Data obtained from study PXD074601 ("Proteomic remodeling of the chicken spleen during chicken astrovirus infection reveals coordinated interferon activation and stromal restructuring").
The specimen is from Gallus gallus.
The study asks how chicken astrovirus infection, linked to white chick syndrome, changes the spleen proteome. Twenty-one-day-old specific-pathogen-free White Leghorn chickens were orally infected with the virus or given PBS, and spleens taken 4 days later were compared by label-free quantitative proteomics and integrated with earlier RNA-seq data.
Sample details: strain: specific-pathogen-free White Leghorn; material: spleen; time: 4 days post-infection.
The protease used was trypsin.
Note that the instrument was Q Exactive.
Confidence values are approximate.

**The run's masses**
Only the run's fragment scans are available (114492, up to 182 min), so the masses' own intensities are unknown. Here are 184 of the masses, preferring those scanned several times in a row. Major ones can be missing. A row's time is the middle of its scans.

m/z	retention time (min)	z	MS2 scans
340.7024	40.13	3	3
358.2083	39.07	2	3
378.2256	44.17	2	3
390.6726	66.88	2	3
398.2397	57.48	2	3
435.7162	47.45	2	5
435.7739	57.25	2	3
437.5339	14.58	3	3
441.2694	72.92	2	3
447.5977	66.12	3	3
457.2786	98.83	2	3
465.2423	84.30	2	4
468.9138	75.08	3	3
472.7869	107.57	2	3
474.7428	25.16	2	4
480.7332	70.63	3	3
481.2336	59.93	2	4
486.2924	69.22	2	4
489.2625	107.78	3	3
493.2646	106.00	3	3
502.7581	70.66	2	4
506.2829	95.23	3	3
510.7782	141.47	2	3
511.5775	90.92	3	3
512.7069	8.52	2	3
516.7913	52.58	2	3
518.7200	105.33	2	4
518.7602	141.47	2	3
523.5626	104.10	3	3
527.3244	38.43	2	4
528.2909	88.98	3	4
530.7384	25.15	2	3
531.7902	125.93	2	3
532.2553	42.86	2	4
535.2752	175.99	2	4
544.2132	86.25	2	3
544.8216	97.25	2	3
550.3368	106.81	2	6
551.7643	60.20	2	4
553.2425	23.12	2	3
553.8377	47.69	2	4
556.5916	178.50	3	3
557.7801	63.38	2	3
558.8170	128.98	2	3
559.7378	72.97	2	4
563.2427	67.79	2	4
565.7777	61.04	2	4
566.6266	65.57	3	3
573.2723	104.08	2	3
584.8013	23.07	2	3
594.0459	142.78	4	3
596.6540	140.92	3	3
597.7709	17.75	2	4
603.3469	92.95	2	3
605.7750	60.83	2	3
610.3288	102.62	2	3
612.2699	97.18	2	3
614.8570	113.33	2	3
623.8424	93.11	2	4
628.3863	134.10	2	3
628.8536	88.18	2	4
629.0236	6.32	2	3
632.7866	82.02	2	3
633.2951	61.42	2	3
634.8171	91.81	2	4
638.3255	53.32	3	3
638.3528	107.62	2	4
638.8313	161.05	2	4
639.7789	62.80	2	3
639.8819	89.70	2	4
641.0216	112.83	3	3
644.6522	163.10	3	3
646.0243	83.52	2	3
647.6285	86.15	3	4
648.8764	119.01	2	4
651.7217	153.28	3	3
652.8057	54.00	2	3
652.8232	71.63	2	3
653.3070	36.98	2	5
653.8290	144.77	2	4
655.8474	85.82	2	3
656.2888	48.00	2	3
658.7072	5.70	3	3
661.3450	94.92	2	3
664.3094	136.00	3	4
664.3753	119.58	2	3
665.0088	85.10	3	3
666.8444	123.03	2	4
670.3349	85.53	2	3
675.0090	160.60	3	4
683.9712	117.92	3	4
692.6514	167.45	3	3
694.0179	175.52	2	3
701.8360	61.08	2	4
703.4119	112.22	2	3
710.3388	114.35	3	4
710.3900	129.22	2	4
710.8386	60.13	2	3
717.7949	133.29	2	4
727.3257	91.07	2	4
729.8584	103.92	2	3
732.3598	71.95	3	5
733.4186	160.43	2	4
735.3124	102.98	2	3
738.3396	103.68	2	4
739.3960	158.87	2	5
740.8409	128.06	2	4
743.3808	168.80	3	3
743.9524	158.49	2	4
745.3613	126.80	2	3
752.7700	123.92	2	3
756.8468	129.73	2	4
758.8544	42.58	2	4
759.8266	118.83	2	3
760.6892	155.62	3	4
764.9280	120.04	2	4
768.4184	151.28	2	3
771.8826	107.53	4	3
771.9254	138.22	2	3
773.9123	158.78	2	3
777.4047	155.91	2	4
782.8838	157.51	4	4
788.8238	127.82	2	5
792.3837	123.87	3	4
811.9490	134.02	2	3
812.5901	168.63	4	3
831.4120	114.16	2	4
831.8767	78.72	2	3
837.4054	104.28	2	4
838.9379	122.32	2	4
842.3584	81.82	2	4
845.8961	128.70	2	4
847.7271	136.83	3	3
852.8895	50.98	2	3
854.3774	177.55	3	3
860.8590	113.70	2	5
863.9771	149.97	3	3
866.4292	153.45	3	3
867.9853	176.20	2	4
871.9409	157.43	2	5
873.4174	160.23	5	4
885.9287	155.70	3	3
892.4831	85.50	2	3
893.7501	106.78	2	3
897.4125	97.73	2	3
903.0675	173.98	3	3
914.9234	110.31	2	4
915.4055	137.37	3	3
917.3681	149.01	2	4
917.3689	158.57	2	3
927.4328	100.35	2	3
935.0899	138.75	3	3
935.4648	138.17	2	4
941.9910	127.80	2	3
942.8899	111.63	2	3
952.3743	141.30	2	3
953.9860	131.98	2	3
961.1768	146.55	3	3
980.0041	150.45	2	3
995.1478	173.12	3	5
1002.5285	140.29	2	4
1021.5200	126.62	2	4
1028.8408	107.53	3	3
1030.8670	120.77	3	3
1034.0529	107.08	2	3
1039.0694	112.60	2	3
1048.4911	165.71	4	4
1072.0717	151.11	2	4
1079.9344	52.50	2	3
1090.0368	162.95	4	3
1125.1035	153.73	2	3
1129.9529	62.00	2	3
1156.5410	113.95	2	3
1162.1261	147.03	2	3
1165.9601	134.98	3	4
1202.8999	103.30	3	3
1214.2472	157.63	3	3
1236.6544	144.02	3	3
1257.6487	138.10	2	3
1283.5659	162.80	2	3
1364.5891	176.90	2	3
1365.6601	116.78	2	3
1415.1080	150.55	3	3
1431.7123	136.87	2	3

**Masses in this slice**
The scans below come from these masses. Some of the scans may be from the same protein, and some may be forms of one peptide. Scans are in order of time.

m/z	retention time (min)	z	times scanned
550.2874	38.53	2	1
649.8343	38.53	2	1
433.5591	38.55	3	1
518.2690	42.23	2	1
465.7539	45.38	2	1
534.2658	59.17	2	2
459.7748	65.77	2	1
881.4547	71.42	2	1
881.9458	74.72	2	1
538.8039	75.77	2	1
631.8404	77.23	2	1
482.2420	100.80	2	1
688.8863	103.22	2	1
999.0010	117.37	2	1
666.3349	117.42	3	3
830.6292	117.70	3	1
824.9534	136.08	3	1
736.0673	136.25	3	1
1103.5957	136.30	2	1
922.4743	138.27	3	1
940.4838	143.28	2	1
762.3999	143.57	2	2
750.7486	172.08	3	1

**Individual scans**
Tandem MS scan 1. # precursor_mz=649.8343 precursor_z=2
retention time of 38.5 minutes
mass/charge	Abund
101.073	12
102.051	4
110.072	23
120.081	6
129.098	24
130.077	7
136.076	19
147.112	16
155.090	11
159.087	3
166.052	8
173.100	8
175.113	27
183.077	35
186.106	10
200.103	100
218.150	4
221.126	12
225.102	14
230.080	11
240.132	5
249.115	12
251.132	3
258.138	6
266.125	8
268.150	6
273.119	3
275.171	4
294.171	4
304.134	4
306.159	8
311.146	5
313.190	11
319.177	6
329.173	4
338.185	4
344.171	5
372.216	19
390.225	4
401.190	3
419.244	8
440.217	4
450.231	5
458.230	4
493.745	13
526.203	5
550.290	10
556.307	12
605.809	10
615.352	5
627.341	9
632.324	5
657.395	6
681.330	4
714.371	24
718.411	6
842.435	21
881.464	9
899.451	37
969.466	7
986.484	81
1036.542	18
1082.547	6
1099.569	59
Marked peaks:
  306.159 y2
  419.244 y3
  556.307 y4
  627.341 y5
  714.371 y6
  842.435 y7
  899.451 y8
  450.231 y8++
  986.484 y9
  493.745 y9++
  1099.569 y10
  550.290 y10++
  200.103 b2
  313.190 b3
  969.466 y9-NH3
  1082.547 y10-NH3
  605.809 y11-NH3++
  183.077 b2-NH3
  440.217 b5-NH3
  273.119 int. SGQ
  101.073 imm(Q)
  110.072 imm(H)
Peptide: AQLSGQSAHLMR, very high, 99%

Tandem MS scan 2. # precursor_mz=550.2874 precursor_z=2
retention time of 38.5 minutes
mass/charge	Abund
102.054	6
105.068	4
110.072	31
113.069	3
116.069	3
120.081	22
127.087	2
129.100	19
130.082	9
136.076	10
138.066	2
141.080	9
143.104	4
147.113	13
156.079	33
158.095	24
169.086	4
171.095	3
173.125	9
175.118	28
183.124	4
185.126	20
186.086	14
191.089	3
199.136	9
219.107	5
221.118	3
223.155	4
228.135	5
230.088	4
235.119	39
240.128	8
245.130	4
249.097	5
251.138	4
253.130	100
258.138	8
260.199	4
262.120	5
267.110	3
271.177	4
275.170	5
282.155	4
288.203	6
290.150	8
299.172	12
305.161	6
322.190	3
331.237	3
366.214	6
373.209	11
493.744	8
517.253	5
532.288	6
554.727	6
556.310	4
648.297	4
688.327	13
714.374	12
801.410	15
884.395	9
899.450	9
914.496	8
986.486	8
Marked peaks:
  147.113 y1
  373.209 y3
  688.327 y6
  801.410 y7
  914.496 y8
  186.086 b2
  299.172 b3
  158.095 a2
  271.177 a3
  102.054 imm(E)
Peptide: NALLSNNPEK, high, 90%

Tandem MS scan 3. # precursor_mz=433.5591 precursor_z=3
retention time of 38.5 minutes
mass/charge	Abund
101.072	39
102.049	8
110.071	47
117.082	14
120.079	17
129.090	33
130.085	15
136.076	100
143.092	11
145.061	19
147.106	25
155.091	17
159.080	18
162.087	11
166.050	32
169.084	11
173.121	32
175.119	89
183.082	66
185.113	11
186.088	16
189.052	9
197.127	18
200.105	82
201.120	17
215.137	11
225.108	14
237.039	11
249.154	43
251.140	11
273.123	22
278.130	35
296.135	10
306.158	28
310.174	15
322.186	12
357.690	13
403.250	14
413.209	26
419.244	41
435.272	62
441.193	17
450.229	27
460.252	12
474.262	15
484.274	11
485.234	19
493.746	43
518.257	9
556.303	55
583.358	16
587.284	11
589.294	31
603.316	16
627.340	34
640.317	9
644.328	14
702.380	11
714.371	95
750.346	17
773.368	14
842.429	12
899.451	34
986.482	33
Same neutral mass as scan 1, at another charge and at about the same time. Shared peaks include scan 1's y4, y5, y6, y7, y8, y8++, y9 and y9++.
Marked peaks:
  175.119 y1
  306.158 y2
  419.244 y3
  556.303 y4
  627.340 y5
  714.371 y6
  357.690 y6++
  842.429 y7
  899.451 y8
  450.229 y8++
  986.482 y9
  493.746 y9++
  200.105 b2
  413.209 y7-NH3++
  485.234 y9-NH3++
  145.061 int. SG
  186.088 int. GQ
  296.135 int. SAH
  322.186 int. AHL
  101.072 imm(Q)
  110.071 imm(H)
Peptide: AQLSGQSAHLMR, very high, 99%

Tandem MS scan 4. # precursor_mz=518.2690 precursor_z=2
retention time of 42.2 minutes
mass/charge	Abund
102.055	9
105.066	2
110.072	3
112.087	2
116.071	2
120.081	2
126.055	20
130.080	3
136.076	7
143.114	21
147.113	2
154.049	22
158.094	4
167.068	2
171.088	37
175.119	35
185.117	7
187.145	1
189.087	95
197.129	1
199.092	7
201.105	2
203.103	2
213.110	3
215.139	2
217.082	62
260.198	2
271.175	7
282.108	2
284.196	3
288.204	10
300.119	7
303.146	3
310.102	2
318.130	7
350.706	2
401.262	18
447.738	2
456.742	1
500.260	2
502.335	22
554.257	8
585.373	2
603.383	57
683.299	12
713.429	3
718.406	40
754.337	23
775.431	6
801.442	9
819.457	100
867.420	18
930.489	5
Marked peaks:
  175.119 y1
  288.204 y2
  502.335 y4
  603.383 y5
  718.406 y6
  819.457 y7
  217.082 b2
  318.130 b3
  158.094 y1-NH3
  271.175 y2-NH3
  585.373 y5-H2O
  350.706 y6-H2O++
  801.442 y7-H2O
  930.489 y8-H2O
  300.119 b3-H2O
  189.087 a2
  187.145 int. TL-CO
  197.129 int. TL-H2O
  203.103 int. TT
  215.139 int. TL
  102.055 imm(E)
  112.087 imm(R-NH3)
Peptide: SETDTTLIR, very high, 99%

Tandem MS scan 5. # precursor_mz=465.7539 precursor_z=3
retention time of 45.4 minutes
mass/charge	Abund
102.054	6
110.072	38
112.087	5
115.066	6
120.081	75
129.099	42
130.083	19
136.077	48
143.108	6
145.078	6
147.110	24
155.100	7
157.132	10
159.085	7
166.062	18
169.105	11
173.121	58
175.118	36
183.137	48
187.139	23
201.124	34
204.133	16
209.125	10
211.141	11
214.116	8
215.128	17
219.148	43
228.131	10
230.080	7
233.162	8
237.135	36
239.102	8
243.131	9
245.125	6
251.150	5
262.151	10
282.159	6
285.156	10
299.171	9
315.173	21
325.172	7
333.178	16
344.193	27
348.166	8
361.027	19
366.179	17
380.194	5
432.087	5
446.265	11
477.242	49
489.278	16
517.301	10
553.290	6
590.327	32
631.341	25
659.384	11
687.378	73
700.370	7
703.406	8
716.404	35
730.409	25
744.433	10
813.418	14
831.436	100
Marked peaks: -
Peptide: no reliable match

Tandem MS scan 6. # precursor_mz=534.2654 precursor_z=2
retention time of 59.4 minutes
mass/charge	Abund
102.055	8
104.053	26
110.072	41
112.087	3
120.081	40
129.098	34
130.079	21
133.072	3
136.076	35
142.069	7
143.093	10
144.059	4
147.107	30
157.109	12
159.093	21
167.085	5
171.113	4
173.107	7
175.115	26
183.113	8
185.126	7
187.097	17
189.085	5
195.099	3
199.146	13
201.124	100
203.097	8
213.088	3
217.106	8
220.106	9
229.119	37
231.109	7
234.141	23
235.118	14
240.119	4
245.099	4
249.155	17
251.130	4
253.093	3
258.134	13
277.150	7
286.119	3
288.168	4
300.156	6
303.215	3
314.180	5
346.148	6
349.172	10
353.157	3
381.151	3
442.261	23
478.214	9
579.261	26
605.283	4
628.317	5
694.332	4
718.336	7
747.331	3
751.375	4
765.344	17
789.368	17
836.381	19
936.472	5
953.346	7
Marked peaks:
  234.141 y2
  349.172 y3
  478.214 y4
  189.085 a2
  102.055 imm(E)
  120.081 imm(F)
Peptide: TDLFLEDSK, very low, 35%

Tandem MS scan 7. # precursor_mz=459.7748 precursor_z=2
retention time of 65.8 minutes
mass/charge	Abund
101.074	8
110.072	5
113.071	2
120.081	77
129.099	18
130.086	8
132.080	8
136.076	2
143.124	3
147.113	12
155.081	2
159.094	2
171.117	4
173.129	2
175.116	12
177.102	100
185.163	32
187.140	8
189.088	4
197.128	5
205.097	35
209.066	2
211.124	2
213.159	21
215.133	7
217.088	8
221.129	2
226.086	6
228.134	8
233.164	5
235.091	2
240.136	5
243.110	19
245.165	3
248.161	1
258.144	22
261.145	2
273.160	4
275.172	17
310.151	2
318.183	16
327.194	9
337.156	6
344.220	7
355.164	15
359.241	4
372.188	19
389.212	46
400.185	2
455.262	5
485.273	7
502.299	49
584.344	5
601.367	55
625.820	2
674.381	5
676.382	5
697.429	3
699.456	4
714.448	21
Marked peaks:
  147.113 y1
  275.172 y2
  389.212 y3
  502.299 y4
  601.367 y5
  714.448 y6
  205.097 b2
  318.183 b3
  130.086 y1-NH3
  258.144 y2-NH3
  372.188 y3-NH3
  485.273 y4-NH3
  584.344 y5-NH3
  697.429 y6-NH3
  177.102 a2
  213.159 int. IV
  228.134 int. IN
  243.110 int. NQ
  455.262 int. VINQ
  120.081 imm(F)
Peptide: GFIVINQK, very high, 99%

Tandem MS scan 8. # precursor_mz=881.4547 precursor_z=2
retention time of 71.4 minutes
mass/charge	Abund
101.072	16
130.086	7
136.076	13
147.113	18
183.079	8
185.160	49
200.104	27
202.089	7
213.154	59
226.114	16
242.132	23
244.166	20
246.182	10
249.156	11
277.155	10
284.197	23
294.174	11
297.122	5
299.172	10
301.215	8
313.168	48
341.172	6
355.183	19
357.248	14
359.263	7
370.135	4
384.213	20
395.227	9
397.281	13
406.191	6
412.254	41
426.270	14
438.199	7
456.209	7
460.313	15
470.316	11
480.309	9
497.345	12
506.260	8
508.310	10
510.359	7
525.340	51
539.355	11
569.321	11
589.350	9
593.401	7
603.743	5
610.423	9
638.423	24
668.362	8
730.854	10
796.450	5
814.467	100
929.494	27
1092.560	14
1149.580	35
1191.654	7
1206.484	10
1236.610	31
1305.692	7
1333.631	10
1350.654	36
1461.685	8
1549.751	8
Marked peaks:
  147.113 y1
  246.182 y2
  359.263 y3
  460.313 y4
  589.350 y5
  814.467 y7
  929.494 y8
  1092.560 y9
  1149.580 y10
  1236.610 y11
  1350.654 y12
  1549.751 y14
  284.197 b3
  412.254 b4
  130.086 y1-NH3
  796.450 y7-H2O
  1333.631 y12-NH3
  1461.685 y13-NH3
  730.854 y13-H2O++
  395.227 b4-NH3
  200.104 int. AQ
  456.209 int. PQET
  668.362 int. PQETLV
  101.072 imm(Q)
  136.076 imm(Y)
Peptide: VLAQNSGYDPQETLVK, very high, 99%

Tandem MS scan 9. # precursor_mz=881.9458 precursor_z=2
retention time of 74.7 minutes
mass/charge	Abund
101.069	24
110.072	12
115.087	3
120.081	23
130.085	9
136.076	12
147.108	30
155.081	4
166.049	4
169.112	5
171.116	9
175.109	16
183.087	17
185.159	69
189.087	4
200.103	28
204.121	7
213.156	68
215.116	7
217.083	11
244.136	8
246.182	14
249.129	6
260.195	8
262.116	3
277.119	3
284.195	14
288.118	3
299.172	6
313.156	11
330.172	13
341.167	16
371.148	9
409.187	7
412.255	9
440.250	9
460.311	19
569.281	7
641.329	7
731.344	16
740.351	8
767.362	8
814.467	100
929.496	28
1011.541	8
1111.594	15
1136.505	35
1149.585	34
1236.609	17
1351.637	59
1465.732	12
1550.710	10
Compared with scan 8, this peptide measures about 0.98 Da heavier. Shared peaks include scan 8's b3, b4, y2, y4, y7, y8, y10 and y11. Shifted by that mass: that scan's y12 to 1351.637, y14 to 1550.710.
Marked peaks:
  246.182 y2
  460.311 y4
  814.467 y7
  929.496 y8
  1149.585 y10
  1236.609 y11
  1351.637 y12
  740.351 y13++
  1550.710 y14
  213.156 b2
  284.195 b3
  412.255 b4
  130.085 y1-NH3
  731.344 y13-H2O++
  767.362 y14-NH3++
  200.103 int. AQ
  136.076 imm(Y)
Peptide: VLAQN[Deamidated]SGYDPQETLVK, very high, 99%

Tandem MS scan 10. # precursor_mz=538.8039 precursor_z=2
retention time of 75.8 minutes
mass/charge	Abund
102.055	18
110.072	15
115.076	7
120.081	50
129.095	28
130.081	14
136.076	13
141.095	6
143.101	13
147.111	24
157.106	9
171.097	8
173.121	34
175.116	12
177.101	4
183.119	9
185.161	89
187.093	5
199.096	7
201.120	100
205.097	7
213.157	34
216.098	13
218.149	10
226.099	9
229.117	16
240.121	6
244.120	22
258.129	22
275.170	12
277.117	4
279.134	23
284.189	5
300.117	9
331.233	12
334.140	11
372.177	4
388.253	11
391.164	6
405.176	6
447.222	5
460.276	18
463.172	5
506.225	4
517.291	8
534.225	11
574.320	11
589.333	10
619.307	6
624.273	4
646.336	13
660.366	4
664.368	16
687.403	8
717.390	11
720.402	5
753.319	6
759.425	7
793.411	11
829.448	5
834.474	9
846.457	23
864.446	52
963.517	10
Marked peaks:
  147.111 y1
  218.149 y2
  331.233 y3
  460.276 y4
  664.368 y6
  793.411 y7
  864.446 y8
  963.517 y9
  213.157 b2
  201.120 y2-NH3
  589.333 y5-H2O
  185.161 a2
  177.101 int. GF-CO
  205.097 int. GF
  277.117 int. FE
  334.140 int. EGF
  405.176 int. AEGF
  447.222 int. GFEI
  102.055 imm(E)
  120.081 imm(F)
Peptide: IVAEGFEIAK, very high, 99%

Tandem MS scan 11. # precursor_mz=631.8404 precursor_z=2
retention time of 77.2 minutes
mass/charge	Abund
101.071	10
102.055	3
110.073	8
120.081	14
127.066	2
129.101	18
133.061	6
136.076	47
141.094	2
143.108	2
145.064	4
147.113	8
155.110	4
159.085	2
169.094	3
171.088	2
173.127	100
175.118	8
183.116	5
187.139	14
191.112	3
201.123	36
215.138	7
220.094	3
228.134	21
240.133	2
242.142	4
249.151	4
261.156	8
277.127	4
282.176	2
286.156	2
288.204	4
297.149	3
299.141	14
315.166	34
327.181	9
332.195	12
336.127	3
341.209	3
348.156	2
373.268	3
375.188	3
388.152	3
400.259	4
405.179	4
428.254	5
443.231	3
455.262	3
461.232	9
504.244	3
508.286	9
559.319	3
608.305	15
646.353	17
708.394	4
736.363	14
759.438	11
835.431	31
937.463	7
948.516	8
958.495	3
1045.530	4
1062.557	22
Marked peaks:
  147.113 y1
  261.156 y2
  332.195 y3
  461.232 y4
  608.305 y5
  736.363 y6
  835.431 y7
  948.516 y8
  1062.557 y9
  201.123 b2
  315.166 b3
  428.254 b4
  129.101 y1-H2O
  1045.530 y9-NH3
  173.127 a2
  400.259 a4
  228.134 int. NI
  348.156 int. FEA
  405.179 int. QFE
  455.262 int. NIVQ
  504.244 int. VQFE
  101.071 imm(Q)
  102.055 imm(E)
  120.081 imm(F)
Peptide: TVNIVQFEANK, very high, 99%

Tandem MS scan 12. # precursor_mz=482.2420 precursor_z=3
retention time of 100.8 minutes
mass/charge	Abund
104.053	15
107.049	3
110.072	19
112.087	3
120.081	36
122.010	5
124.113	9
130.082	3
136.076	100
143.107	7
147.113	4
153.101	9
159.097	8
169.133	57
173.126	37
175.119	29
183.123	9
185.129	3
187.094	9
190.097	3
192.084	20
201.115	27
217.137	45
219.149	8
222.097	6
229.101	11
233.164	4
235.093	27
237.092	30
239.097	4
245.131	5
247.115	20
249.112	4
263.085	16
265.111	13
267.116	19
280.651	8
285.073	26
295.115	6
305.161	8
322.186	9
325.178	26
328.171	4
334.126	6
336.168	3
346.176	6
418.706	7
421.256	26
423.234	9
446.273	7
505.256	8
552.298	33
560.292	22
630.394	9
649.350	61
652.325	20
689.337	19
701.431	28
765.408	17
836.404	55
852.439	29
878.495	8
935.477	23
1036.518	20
Marked peaks:
  175.119 y1
  322.186 y2
  423.234 y3
  560.292 y4
  280.651 y4++
  689.337 y5
  836.404 y6
  418.706 y6++
  935.477 y7
  1036.518 y8
  346.176 y8+++
  245.131 b2
  305.161 y2-NH3
  336.168 y5-H2O++
  217.137 a2
  104.053 imm(M)
  110.072 imm(H)
  112.087 imm(R-NH3)
  120.081 imm(F)
  136.076 imm(Y)
Peptide: IMYTVFEHTFR via the M+1 peak, very high, 99%

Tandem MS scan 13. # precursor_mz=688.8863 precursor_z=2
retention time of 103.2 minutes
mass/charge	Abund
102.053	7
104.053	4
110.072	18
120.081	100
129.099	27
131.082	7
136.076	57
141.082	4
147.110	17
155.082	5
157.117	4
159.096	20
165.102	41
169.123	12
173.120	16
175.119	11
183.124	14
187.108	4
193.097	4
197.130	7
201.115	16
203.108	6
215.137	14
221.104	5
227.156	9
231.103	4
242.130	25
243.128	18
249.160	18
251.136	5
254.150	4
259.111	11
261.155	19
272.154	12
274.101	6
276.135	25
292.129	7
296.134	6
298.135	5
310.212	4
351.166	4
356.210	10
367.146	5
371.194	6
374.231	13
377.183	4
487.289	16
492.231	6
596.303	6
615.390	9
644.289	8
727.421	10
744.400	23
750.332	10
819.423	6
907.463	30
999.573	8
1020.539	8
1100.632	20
Marked peaks:
  147.110 y1
  261.155 y2
  615.390 y5
  999.573 y9
  1100.632 y10
  276.135 b2
  377.183 b3
  259.111 b2-NH3
  274.101 int. TGD
  120.081 imm(F)
Peptide: FQTGDVIQIINK via the M+1 peak, low, 50%

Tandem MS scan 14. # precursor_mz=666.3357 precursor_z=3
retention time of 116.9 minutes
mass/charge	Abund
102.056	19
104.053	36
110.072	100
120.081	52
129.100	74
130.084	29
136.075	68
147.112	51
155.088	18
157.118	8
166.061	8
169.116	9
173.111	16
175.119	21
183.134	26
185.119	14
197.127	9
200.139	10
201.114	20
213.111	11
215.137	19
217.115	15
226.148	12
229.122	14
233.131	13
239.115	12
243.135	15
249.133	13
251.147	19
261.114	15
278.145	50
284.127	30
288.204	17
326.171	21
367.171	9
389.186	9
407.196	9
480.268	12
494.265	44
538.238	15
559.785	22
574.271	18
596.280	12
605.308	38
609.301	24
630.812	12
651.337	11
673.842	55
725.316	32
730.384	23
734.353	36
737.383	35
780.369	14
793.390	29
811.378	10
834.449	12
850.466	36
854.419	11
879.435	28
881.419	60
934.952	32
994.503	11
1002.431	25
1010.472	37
Marked peaks:
  147.112 y1
  407.196 y3
  538.238 y4
  780.369 y6
  879.435 y7
  1010.472 y8
  574.271 y9++
  630.812 y10++
  793.390 y13++
  934.952 y16++
  737.383 b7
  850.466 b8
  494.265 b9++
  559.785 b10++
  673.842 b12++
  730.384 b13++
  389.186 y3-H2O
  326.171 int. PID
  102.056 imm(E)
  104.053 imm(M)
  110.072 imm(H)
Peptide: KPGEPIDLHMVEIMEMK, very high, 99%

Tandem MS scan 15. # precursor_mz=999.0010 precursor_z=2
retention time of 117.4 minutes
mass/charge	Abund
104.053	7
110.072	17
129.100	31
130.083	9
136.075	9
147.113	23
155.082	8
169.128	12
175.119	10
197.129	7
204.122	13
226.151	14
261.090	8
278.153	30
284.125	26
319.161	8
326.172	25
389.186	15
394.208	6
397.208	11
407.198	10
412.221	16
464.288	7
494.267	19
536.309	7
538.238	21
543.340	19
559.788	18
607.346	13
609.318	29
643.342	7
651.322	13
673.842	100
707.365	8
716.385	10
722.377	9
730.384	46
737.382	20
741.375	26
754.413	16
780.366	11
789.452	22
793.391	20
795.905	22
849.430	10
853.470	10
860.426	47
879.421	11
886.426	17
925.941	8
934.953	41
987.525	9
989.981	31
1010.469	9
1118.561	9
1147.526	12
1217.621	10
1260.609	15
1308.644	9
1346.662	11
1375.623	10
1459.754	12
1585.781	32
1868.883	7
The same neutral mass as scan 14, at another charge and at about the same time. Recurring here: that scan's y1, y3, y4, y6, y7, y8, y13++ and y16++.
Marked peaks:
  147.113 y1
  278.153 y2
  407.198 y3
  538.238 y4
  651.322 y5
  780.366 y6
  879.421 y7
  1010.469 y8
  1147.526 y9
  1260.609 y10
  1375.623 y11
  1585.781 y13
  793.391 y13++
  886.426 y15++
  1868.883 y16
  934.953 y16++
  226.151 b2
  412.221 b4
  737.382 b7
  987.525 b9
  494.267 b9++
  1118.561 b10
  559.788 b10++
  1217.621 b11
  609.318 b11++
  1346.662 b12
  673.842 b12++
  1459.754 b13
  730.384 b13++
  795.905 b14++
  860.426 b15++
  925.941 b16++
  389.186 y3-H2O
  394.208 b4-H2O
  989.981 precursor-H2O++
  155.082 int. PG
  261.090 int. ME
  284.125 int. PGE
  326.172 int. PID
  397.208 int. GEPI
  104.053 imm(M)
  110.072 imm(H)
Peptide: KPGEPIDLHMVEIMEMK, very high, 99%

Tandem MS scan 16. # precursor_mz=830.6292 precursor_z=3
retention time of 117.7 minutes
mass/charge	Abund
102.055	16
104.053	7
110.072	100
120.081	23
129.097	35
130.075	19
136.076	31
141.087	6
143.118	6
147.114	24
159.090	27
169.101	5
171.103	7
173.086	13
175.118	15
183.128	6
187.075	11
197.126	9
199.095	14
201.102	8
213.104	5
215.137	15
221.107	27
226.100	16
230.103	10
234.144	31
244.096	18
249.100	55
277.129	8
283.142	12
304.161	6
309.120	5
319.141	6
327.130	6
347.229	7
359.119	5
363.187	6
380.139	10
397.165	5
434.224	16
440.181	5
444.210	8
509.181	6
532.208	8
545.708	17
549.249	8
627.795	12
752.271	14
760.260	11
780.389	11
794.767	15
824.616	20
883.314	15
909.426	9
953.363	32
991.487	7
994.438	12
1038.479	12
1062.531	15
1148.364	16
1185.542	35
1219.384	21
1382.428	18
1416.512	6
Marked peaks:
  147.114 y1
  234.144 y2
  363.187 y3
  434.224 y4
  549.249 y5
  1148.364 y9
  1219.384 y10
  1382.428 y11
  760.260 y12++
  397.165 b3
  249.100 b2-NH3
  380.139 b3-NH3
  509.181 b4-NH3
  752.271 b6-NH3
  883.314 b7-NH3
  953.363 b8-H2O
  545.708 b9-H2O++
  794.767 b13-H2O++
  824.616 precursor-H2O+++
  102.055 imm(E)
  104.053 imm(M)
  110.072 imm(H)
  136.076 imm(Y)
  159.090 imm(W)
Peptide: QHMENEMAHYAC[Methylthio]DC[Methylthio]WDAESK, very high, 99%

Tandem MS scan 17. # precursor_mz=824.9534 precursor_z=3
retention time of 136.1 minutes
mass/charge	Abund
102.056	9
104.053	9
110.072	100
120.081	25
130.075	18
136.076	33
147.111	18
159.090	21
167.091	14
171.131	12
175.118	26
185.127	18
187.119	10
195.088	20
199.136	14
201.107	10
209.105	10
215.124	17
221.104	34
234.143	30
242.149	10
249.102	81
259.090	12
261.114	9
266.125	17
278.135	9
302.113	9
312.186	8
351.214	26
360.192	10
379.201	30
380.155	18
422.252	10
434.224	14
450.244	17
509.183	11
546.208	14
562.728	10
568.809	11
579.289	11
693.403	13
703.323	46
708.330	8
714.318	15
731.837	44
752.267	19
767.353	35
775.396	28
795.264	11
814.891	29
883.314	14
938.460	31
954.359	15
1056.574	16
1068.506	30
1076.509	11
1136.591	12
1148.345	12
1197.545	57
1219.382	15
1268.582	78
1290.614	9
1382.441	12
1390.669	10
Compared with scan 16, the neutral mass is about 17.03 Da lighter. Recurring here: scan 16's y1, y2, y4, y9, y10 and y11.
Marked peaks:
  147.111 y1
  234.143 y2
  434.224 y4
  1148.345 y9
  1219.382 y10
  1382.441 y11
  249.102 b2
  509.183 b4
  752.267 b6
  883.314 b7
  954.359 b8
  546.208 b9++
  795.264 b13++
  209.105 y4-NH3++
  266.125 y5-H2O++
  221.104 a2
  102.056 imm(E)
  104.053 imm(M)
  110.072 imm(H)
  136.076 imm(Y)
  159.090 imm(W)
Peptide: [Gln->pyro-Glu]-QHMENEMAHYAC[Methylthio]DC[Methylthio]WDAESK, very high, 99%
Apparently also in the isolation window: IAGHAEEYGAETLER/2 at m/z 823.39, with y1 175.118, b2 185.127, b3 242.149, b5 450.244, b6 579.289, b7 708.330, y7 775.396, y8 938.460

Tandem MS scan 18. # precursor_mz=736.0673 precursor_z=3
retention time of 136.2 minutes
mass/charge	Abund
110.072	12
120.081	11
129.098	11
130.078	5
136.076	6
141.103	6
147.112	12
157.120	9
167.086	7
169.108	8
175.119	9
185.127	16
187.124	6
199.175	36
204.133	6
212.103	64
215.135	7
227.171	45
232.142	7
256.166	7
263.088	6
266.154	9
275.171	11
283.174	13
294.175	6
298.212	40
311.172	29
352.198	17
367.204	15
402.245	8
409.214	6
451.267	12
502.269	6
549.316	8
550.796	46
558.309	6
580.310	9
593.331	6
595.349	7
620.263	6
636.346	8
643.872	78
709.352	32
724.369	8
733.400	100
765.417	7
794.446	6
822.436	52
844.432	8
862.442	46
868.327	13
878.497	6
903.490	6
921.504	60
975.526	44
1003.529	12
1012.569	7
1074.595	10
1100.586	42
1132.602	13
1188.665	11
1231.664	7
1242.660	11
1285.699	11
Marked peaks:
  175.119 y1
  232.142 y2
  402.245 y4
  549.316 y5
  636.346 y6
  733.400 y7
  367.204 y7++
  862.442 y8
  975.526 y9
  1074.595 y10
  1285.699 y12
  352.198 b3
  451.267 b4
  580.310 b5
  709.352 b6
  822.436 b7
  921.504 b8
  1132.602 b10
  1231.664 b11
  844.432 y8-H2O
  903.490 b8-H2O
  794.446 a7
  212.103 int. PN
  311.172 int. VPN
  502.269 int. PSFGI
  110.072 imm(H)
  120.081 imm(F)
Peptide: TLHVEEIVPNVIEPSFGIGR, very high, 99%
Apparently also in the isolation window: ILAAPPVDALMVMK/2 at m/z 734.92, with y1 147.112, b3 298.212, y9 1003.529, y10 1100.586, y12 1242.660

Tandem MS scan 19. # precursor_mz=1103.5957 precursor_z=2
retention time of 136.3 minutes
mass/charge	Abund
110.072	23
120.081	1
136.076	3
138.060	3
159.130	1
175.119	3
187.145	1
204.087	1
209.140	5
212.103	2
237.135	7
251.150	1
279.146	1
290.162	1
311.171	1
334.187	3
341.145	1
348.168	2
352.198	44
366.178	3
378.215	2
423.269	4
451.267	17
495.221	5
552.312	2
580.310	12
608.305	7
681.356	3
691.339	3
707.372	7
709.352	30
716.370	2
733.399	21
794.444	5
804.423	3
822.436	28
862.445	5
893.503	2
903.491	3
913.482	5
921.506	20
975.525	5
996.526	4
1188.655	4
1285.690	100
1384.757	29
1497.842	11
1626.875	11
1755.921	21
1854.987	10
The same neutral mass as scan 18, at another charge and at about the same time. Shared peaks include scan 18's b6, b7, b8, y1, y7, y8, y9 and y12.
Marked peaks:
  175.119 y1
  733.399 y7
  862.445 y8
  975.525 y9
  1285.690 y12
  1384.757 y13
  1497.842 y14
  1626.875 y15
  1755.921 y16
  1854.987 y17
  996.526 y18++
  352.198 b3
  451.267 b4
  580.310 b5
  709.352 b6
  822.436 b7
  921.506 b8
  716.370 y7-NH3
  334.187 b3-H2O
  691.339 b6-H2O
  804.423 b7-H2O
  903.491 b8-H2O
  187.145 a2
  423.269 a4
  552.312 a5
  681.356 a6
  794.444 a7
  209.140 int. HV-CO
  212.103 int. PN
  237.135 int. HV
  251.150 int. LH
  311.171 int. VPN
  348.168 int. HVE-H2O
  366.178 int. HVE
  495.221 int. HVEE
  110.072 imm(H)
  120.081 imm(F)
Peptide: TLHVEEIVPNVIEPSFGIGR, very high, 99%

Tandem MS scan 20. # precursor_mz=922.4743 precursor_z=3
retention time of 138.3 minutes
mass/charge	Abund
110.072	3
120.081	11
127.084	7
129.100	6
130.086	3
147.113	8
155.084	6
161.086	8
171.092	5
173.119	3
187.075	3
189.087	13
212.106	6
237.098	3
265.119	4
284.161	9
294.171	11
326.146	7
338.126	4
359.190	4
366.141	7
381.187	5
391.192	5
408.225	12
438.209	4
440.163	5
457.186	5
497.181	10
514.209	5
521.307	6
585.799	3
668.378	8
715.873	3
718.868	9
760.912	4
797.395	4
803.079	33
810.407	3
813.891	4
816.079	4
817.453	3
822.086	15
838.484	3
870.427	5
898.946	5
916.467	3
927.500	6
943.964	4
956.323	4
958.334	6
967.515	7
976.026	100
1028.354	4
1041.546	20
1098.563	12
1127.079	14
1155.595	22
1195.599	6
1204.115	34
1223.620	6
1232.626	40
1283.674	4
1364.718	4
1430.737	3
Marked peaks:
  147.113 y1
  408.225 y3
  521.307 y4
  668.378 y5
  838.484 y7
  1364.718 y12
  760.912 y13++
  817.453 y14++
  927.500 y16++
  976.026 y17++
  1041.546 y18++
  1098.563 y19++
  1127.079 y20++
  1155.595 y21++
  1204.115 y22++
  1232.626 y23++
  822.086 y23+++
  189.087 b2
  359.190 b4
  130.086 y1-NH3
  967.515 y17-NH3++
  1195.599 y22-NH3++
  1223.620 y23-H2O++
  284.161 b3-H2O
  916.467 precursor-H2O+++
  326.146 int. PGGN
  457.186 int. PGGNM
  120.081 imm(F)
Peptide: TSIGPGGNMPGYLRPETAQGIFLNFK, very high, 99%

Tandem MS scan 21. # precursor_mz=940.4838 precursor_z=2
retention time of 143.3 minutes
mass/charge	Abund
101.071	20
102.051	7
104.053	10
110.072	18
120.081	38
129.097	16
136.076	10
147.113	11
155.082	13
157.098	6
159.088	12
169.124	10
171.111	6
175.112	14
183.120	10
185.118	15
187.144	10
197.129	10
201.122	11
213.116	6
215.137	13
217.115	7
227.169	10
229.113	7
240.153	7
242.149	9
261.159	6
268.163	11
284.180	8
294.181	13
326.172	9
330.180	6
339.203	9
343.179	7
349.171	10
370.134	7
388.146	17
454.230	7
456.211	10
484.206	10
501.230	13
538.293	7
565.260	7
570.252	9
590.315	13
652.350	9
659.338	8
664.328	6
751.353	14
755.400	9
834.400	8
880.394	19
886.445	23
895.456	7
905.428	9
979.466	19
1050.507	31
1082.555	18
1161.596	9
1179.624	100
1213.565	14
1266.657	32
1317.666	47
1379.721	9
Marked peaks:
  147.113 y1
  294.181 y2
  652.350 y5
  886.445 y7
  1082.555 y9
  1179.624 y10
  590.315 y10++
  1266.657 y11
  1379.721 y12
  215.137 b2
  501.230 b5
  895.456 b9
  1161.596 y10-H2O
  197.129 b2-H2O
  484.206 b5-NH3
  187.144 a2
  388.146 int. TGND
  104.053 imm(M)
  120.081 imm(F)
Peptide: ITGNDLSPPVSFNLMFK, very high, 99%

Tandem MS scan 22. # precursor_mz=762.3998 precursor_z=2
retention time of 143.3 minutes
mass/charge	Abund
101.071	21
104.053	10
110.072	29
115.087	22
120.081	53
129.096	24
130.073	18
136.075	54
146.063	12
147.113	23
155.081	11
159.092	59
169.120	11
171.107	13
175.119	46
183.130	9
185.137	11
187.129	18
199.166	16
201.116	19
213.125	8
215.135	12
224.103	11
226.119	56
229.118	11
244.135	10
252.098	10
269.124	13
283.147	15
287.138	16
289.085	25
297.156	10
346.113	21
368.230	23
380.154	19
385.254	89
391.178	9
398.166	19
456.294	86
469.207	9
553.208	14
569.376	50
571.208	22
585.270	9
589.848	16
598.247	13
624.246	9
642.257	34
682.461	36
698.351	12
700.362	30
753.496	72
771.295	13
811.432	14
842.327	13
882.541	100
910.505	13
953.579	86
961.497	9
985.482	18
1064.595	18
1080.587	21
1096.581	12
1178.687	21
Marked peaks:
  175.119 y1
  385.254 y3
  456.294 y4
  569.376 y5
  682.461 y6
  753.496 y7
  882.541 y8
  953.579 y9
  1178.687 y11
  589.848 y11++
  289.085 b2
  642.257 b6
  771.295 b7
  842.327 b8
  368.230 y3-NH3
  1064.595 y10-NH3
  553.208 b5-H2O
  624.246 b6-H2O
  146.063 a1
  155.081 int. GP
  226.119 int. PQ
  297.156 int. PQA
  398.166 int. DGPQ
  101.071 imm(Q)
  104.053 imm(M)
Peptide: [Acetyl]-MDGPQAEALLAPLR, very high, 99%

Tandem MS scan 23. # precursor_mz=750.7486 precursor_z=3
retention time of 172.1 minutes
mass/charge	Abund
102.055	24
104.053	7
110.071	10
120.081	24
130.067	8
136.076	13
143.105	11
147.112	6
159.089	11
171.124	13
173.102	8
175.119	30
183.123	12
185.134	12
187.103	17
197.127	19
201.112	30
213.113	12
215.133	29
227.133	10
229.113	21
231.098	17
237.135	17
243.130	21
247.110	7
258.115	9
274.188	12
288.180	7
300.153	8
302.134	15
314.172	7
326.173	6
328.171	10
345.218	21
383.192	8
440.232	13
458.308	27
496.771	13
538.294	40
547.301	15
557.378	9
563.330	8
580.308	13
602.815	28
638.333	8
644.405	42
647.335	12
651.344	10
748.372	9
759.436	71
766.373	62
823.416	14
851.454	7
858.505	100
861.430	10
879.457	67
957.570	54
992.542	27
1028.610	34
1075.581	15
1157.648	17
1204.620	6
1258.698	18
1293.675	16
Marked peaks:
  175.119 y1
  274.188 y2
  458.308 y4
  557.378 y5
  644.405 y6
  759.436 y7
  858.505 y8
  957.570 y9
  1028.610 y10
  1157.648 y11
  1258.698 y12
  237.135 b2
  580.308 b5
  651.344 b6
  326.173 b6++
  766.373 b7
  879.457 b8
  440.232 b8++
  992.542 b9
  496.771 b9++
  547.301 b10++
  1293.675 b12
  647.335 b12++
  748.372 b7-H2O
  1075.581 b10-H2O
  538.294 b10-H2O++
  1204.620 b11-H2O
  602.815 b11-H2O++
  638.333 b12-H2O++
  231.098 int. TE
  300.153 int. LAD
  302.134 int. TEA
  314.172 int. ELA
  102.055 imm(E)
  110.071 imm(H)
Peptide: VHTELADILTEAVVDSVLAVR, very high, 99%

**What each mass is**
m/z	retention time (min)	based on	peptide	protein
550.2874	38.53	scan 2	NALLSNNPEK	MPP1
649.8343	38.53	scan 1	AQLSGQSAHLMR	Glycine--tRNA ligase (Q5ZHR4)
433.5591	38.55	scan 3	AQLSGQSAHLMR	Glycine--tRNA ligase (Q5ZHR4)
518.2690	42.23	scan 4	SETDTTLIR	CCT6
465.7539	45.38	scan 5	unassigned	-
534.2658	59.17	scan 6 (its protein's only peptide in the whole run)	TDLFLEDSK (only a guess)	PKD1, if the peptide is right (rests on one peptide)
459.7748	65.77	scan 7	GFIVINQK	CCT6
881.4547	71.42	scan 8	VLAQNSGYDPQETLVK	CCT6
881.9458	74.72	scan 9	VLAQN[Deamidated]SGYDPQETLVK	CCT6
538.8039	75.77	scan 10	IVAEGFEIAK	CCT6
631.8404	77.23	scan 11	TVNIVQFEANK	Glycine--tRNA ligase (Q5ZHR4)
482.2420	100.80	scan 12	IMYTVFEHTFR via the M+1 peak	Glycine--tRNA ligase (Q5ZHR4)
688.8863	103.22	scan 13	FQTGDVIQIINK via the M+1 peak (uncertain)	MPP1, if the peptide is right
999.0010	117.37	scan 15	KPGEPIDLHMVEIMEMK	CCT6
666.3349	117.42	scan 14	KPGEPIDLHMVEIMEMK	CCT6
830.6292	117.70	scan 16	QHMENEMAHYAC[Methylthio]DC[Methylthio]WDAESK	Glycine--tRNA ligase (Q5ZHR4)
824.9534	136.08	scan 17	[Gln->pyro-Glu]-QHMENEMAHYAC[Methylthio]DC[Methylthio]WDAESK	Glycine--tRNA ligase (Q5ZHR4)
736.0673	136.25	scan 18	TLHVEEIVPNVIEPSFGIGR	Glycine--tRNA ligase (Q5ZHR4)
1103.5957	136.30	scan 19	TLHVEEIVPNVIEPSFGIGR	Glycine--tRNA ligase (Q5ZHR4)
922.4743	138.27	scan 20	TSIGPGGNMPGYLRPETAQGIFLNFK	Glycine--tRNA ligase (Q5ZHR4)
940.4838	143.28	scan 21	ITGNDLSPPVSFNLMFK	Glycine--tRNA ligase (Q5ZHR4)
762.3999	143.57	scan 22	[Acetyl]-MDGPQAEALLAPLR	Glycine--tRNA ligase (Q5ZHR4)
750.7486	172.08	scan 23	VHTELADILTEAVVDSVLAVR	CCT6

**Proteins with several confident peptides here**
- Scans 1, 3, 11, 12, 16, 17, 18, 19, 20, 21 and 22: 8 peptides of Glycine--tRNA ligase (RCJMB04_34b10, Q5ZHR4). These scans cover residues 1-14, 213-255, 326-337, 377-396, 437-447 and 510-540 of its 685 residues.
- Scans 4, 7, 8, 9, 10, 14, 15 and 23: 6 peptides of T-complex protein 1 subunit zeta (CCT6, Q5ZJ54). These scans cover residues 117-126, 159-196, 199-207, 287-294 and 449-464 of its 530 residues.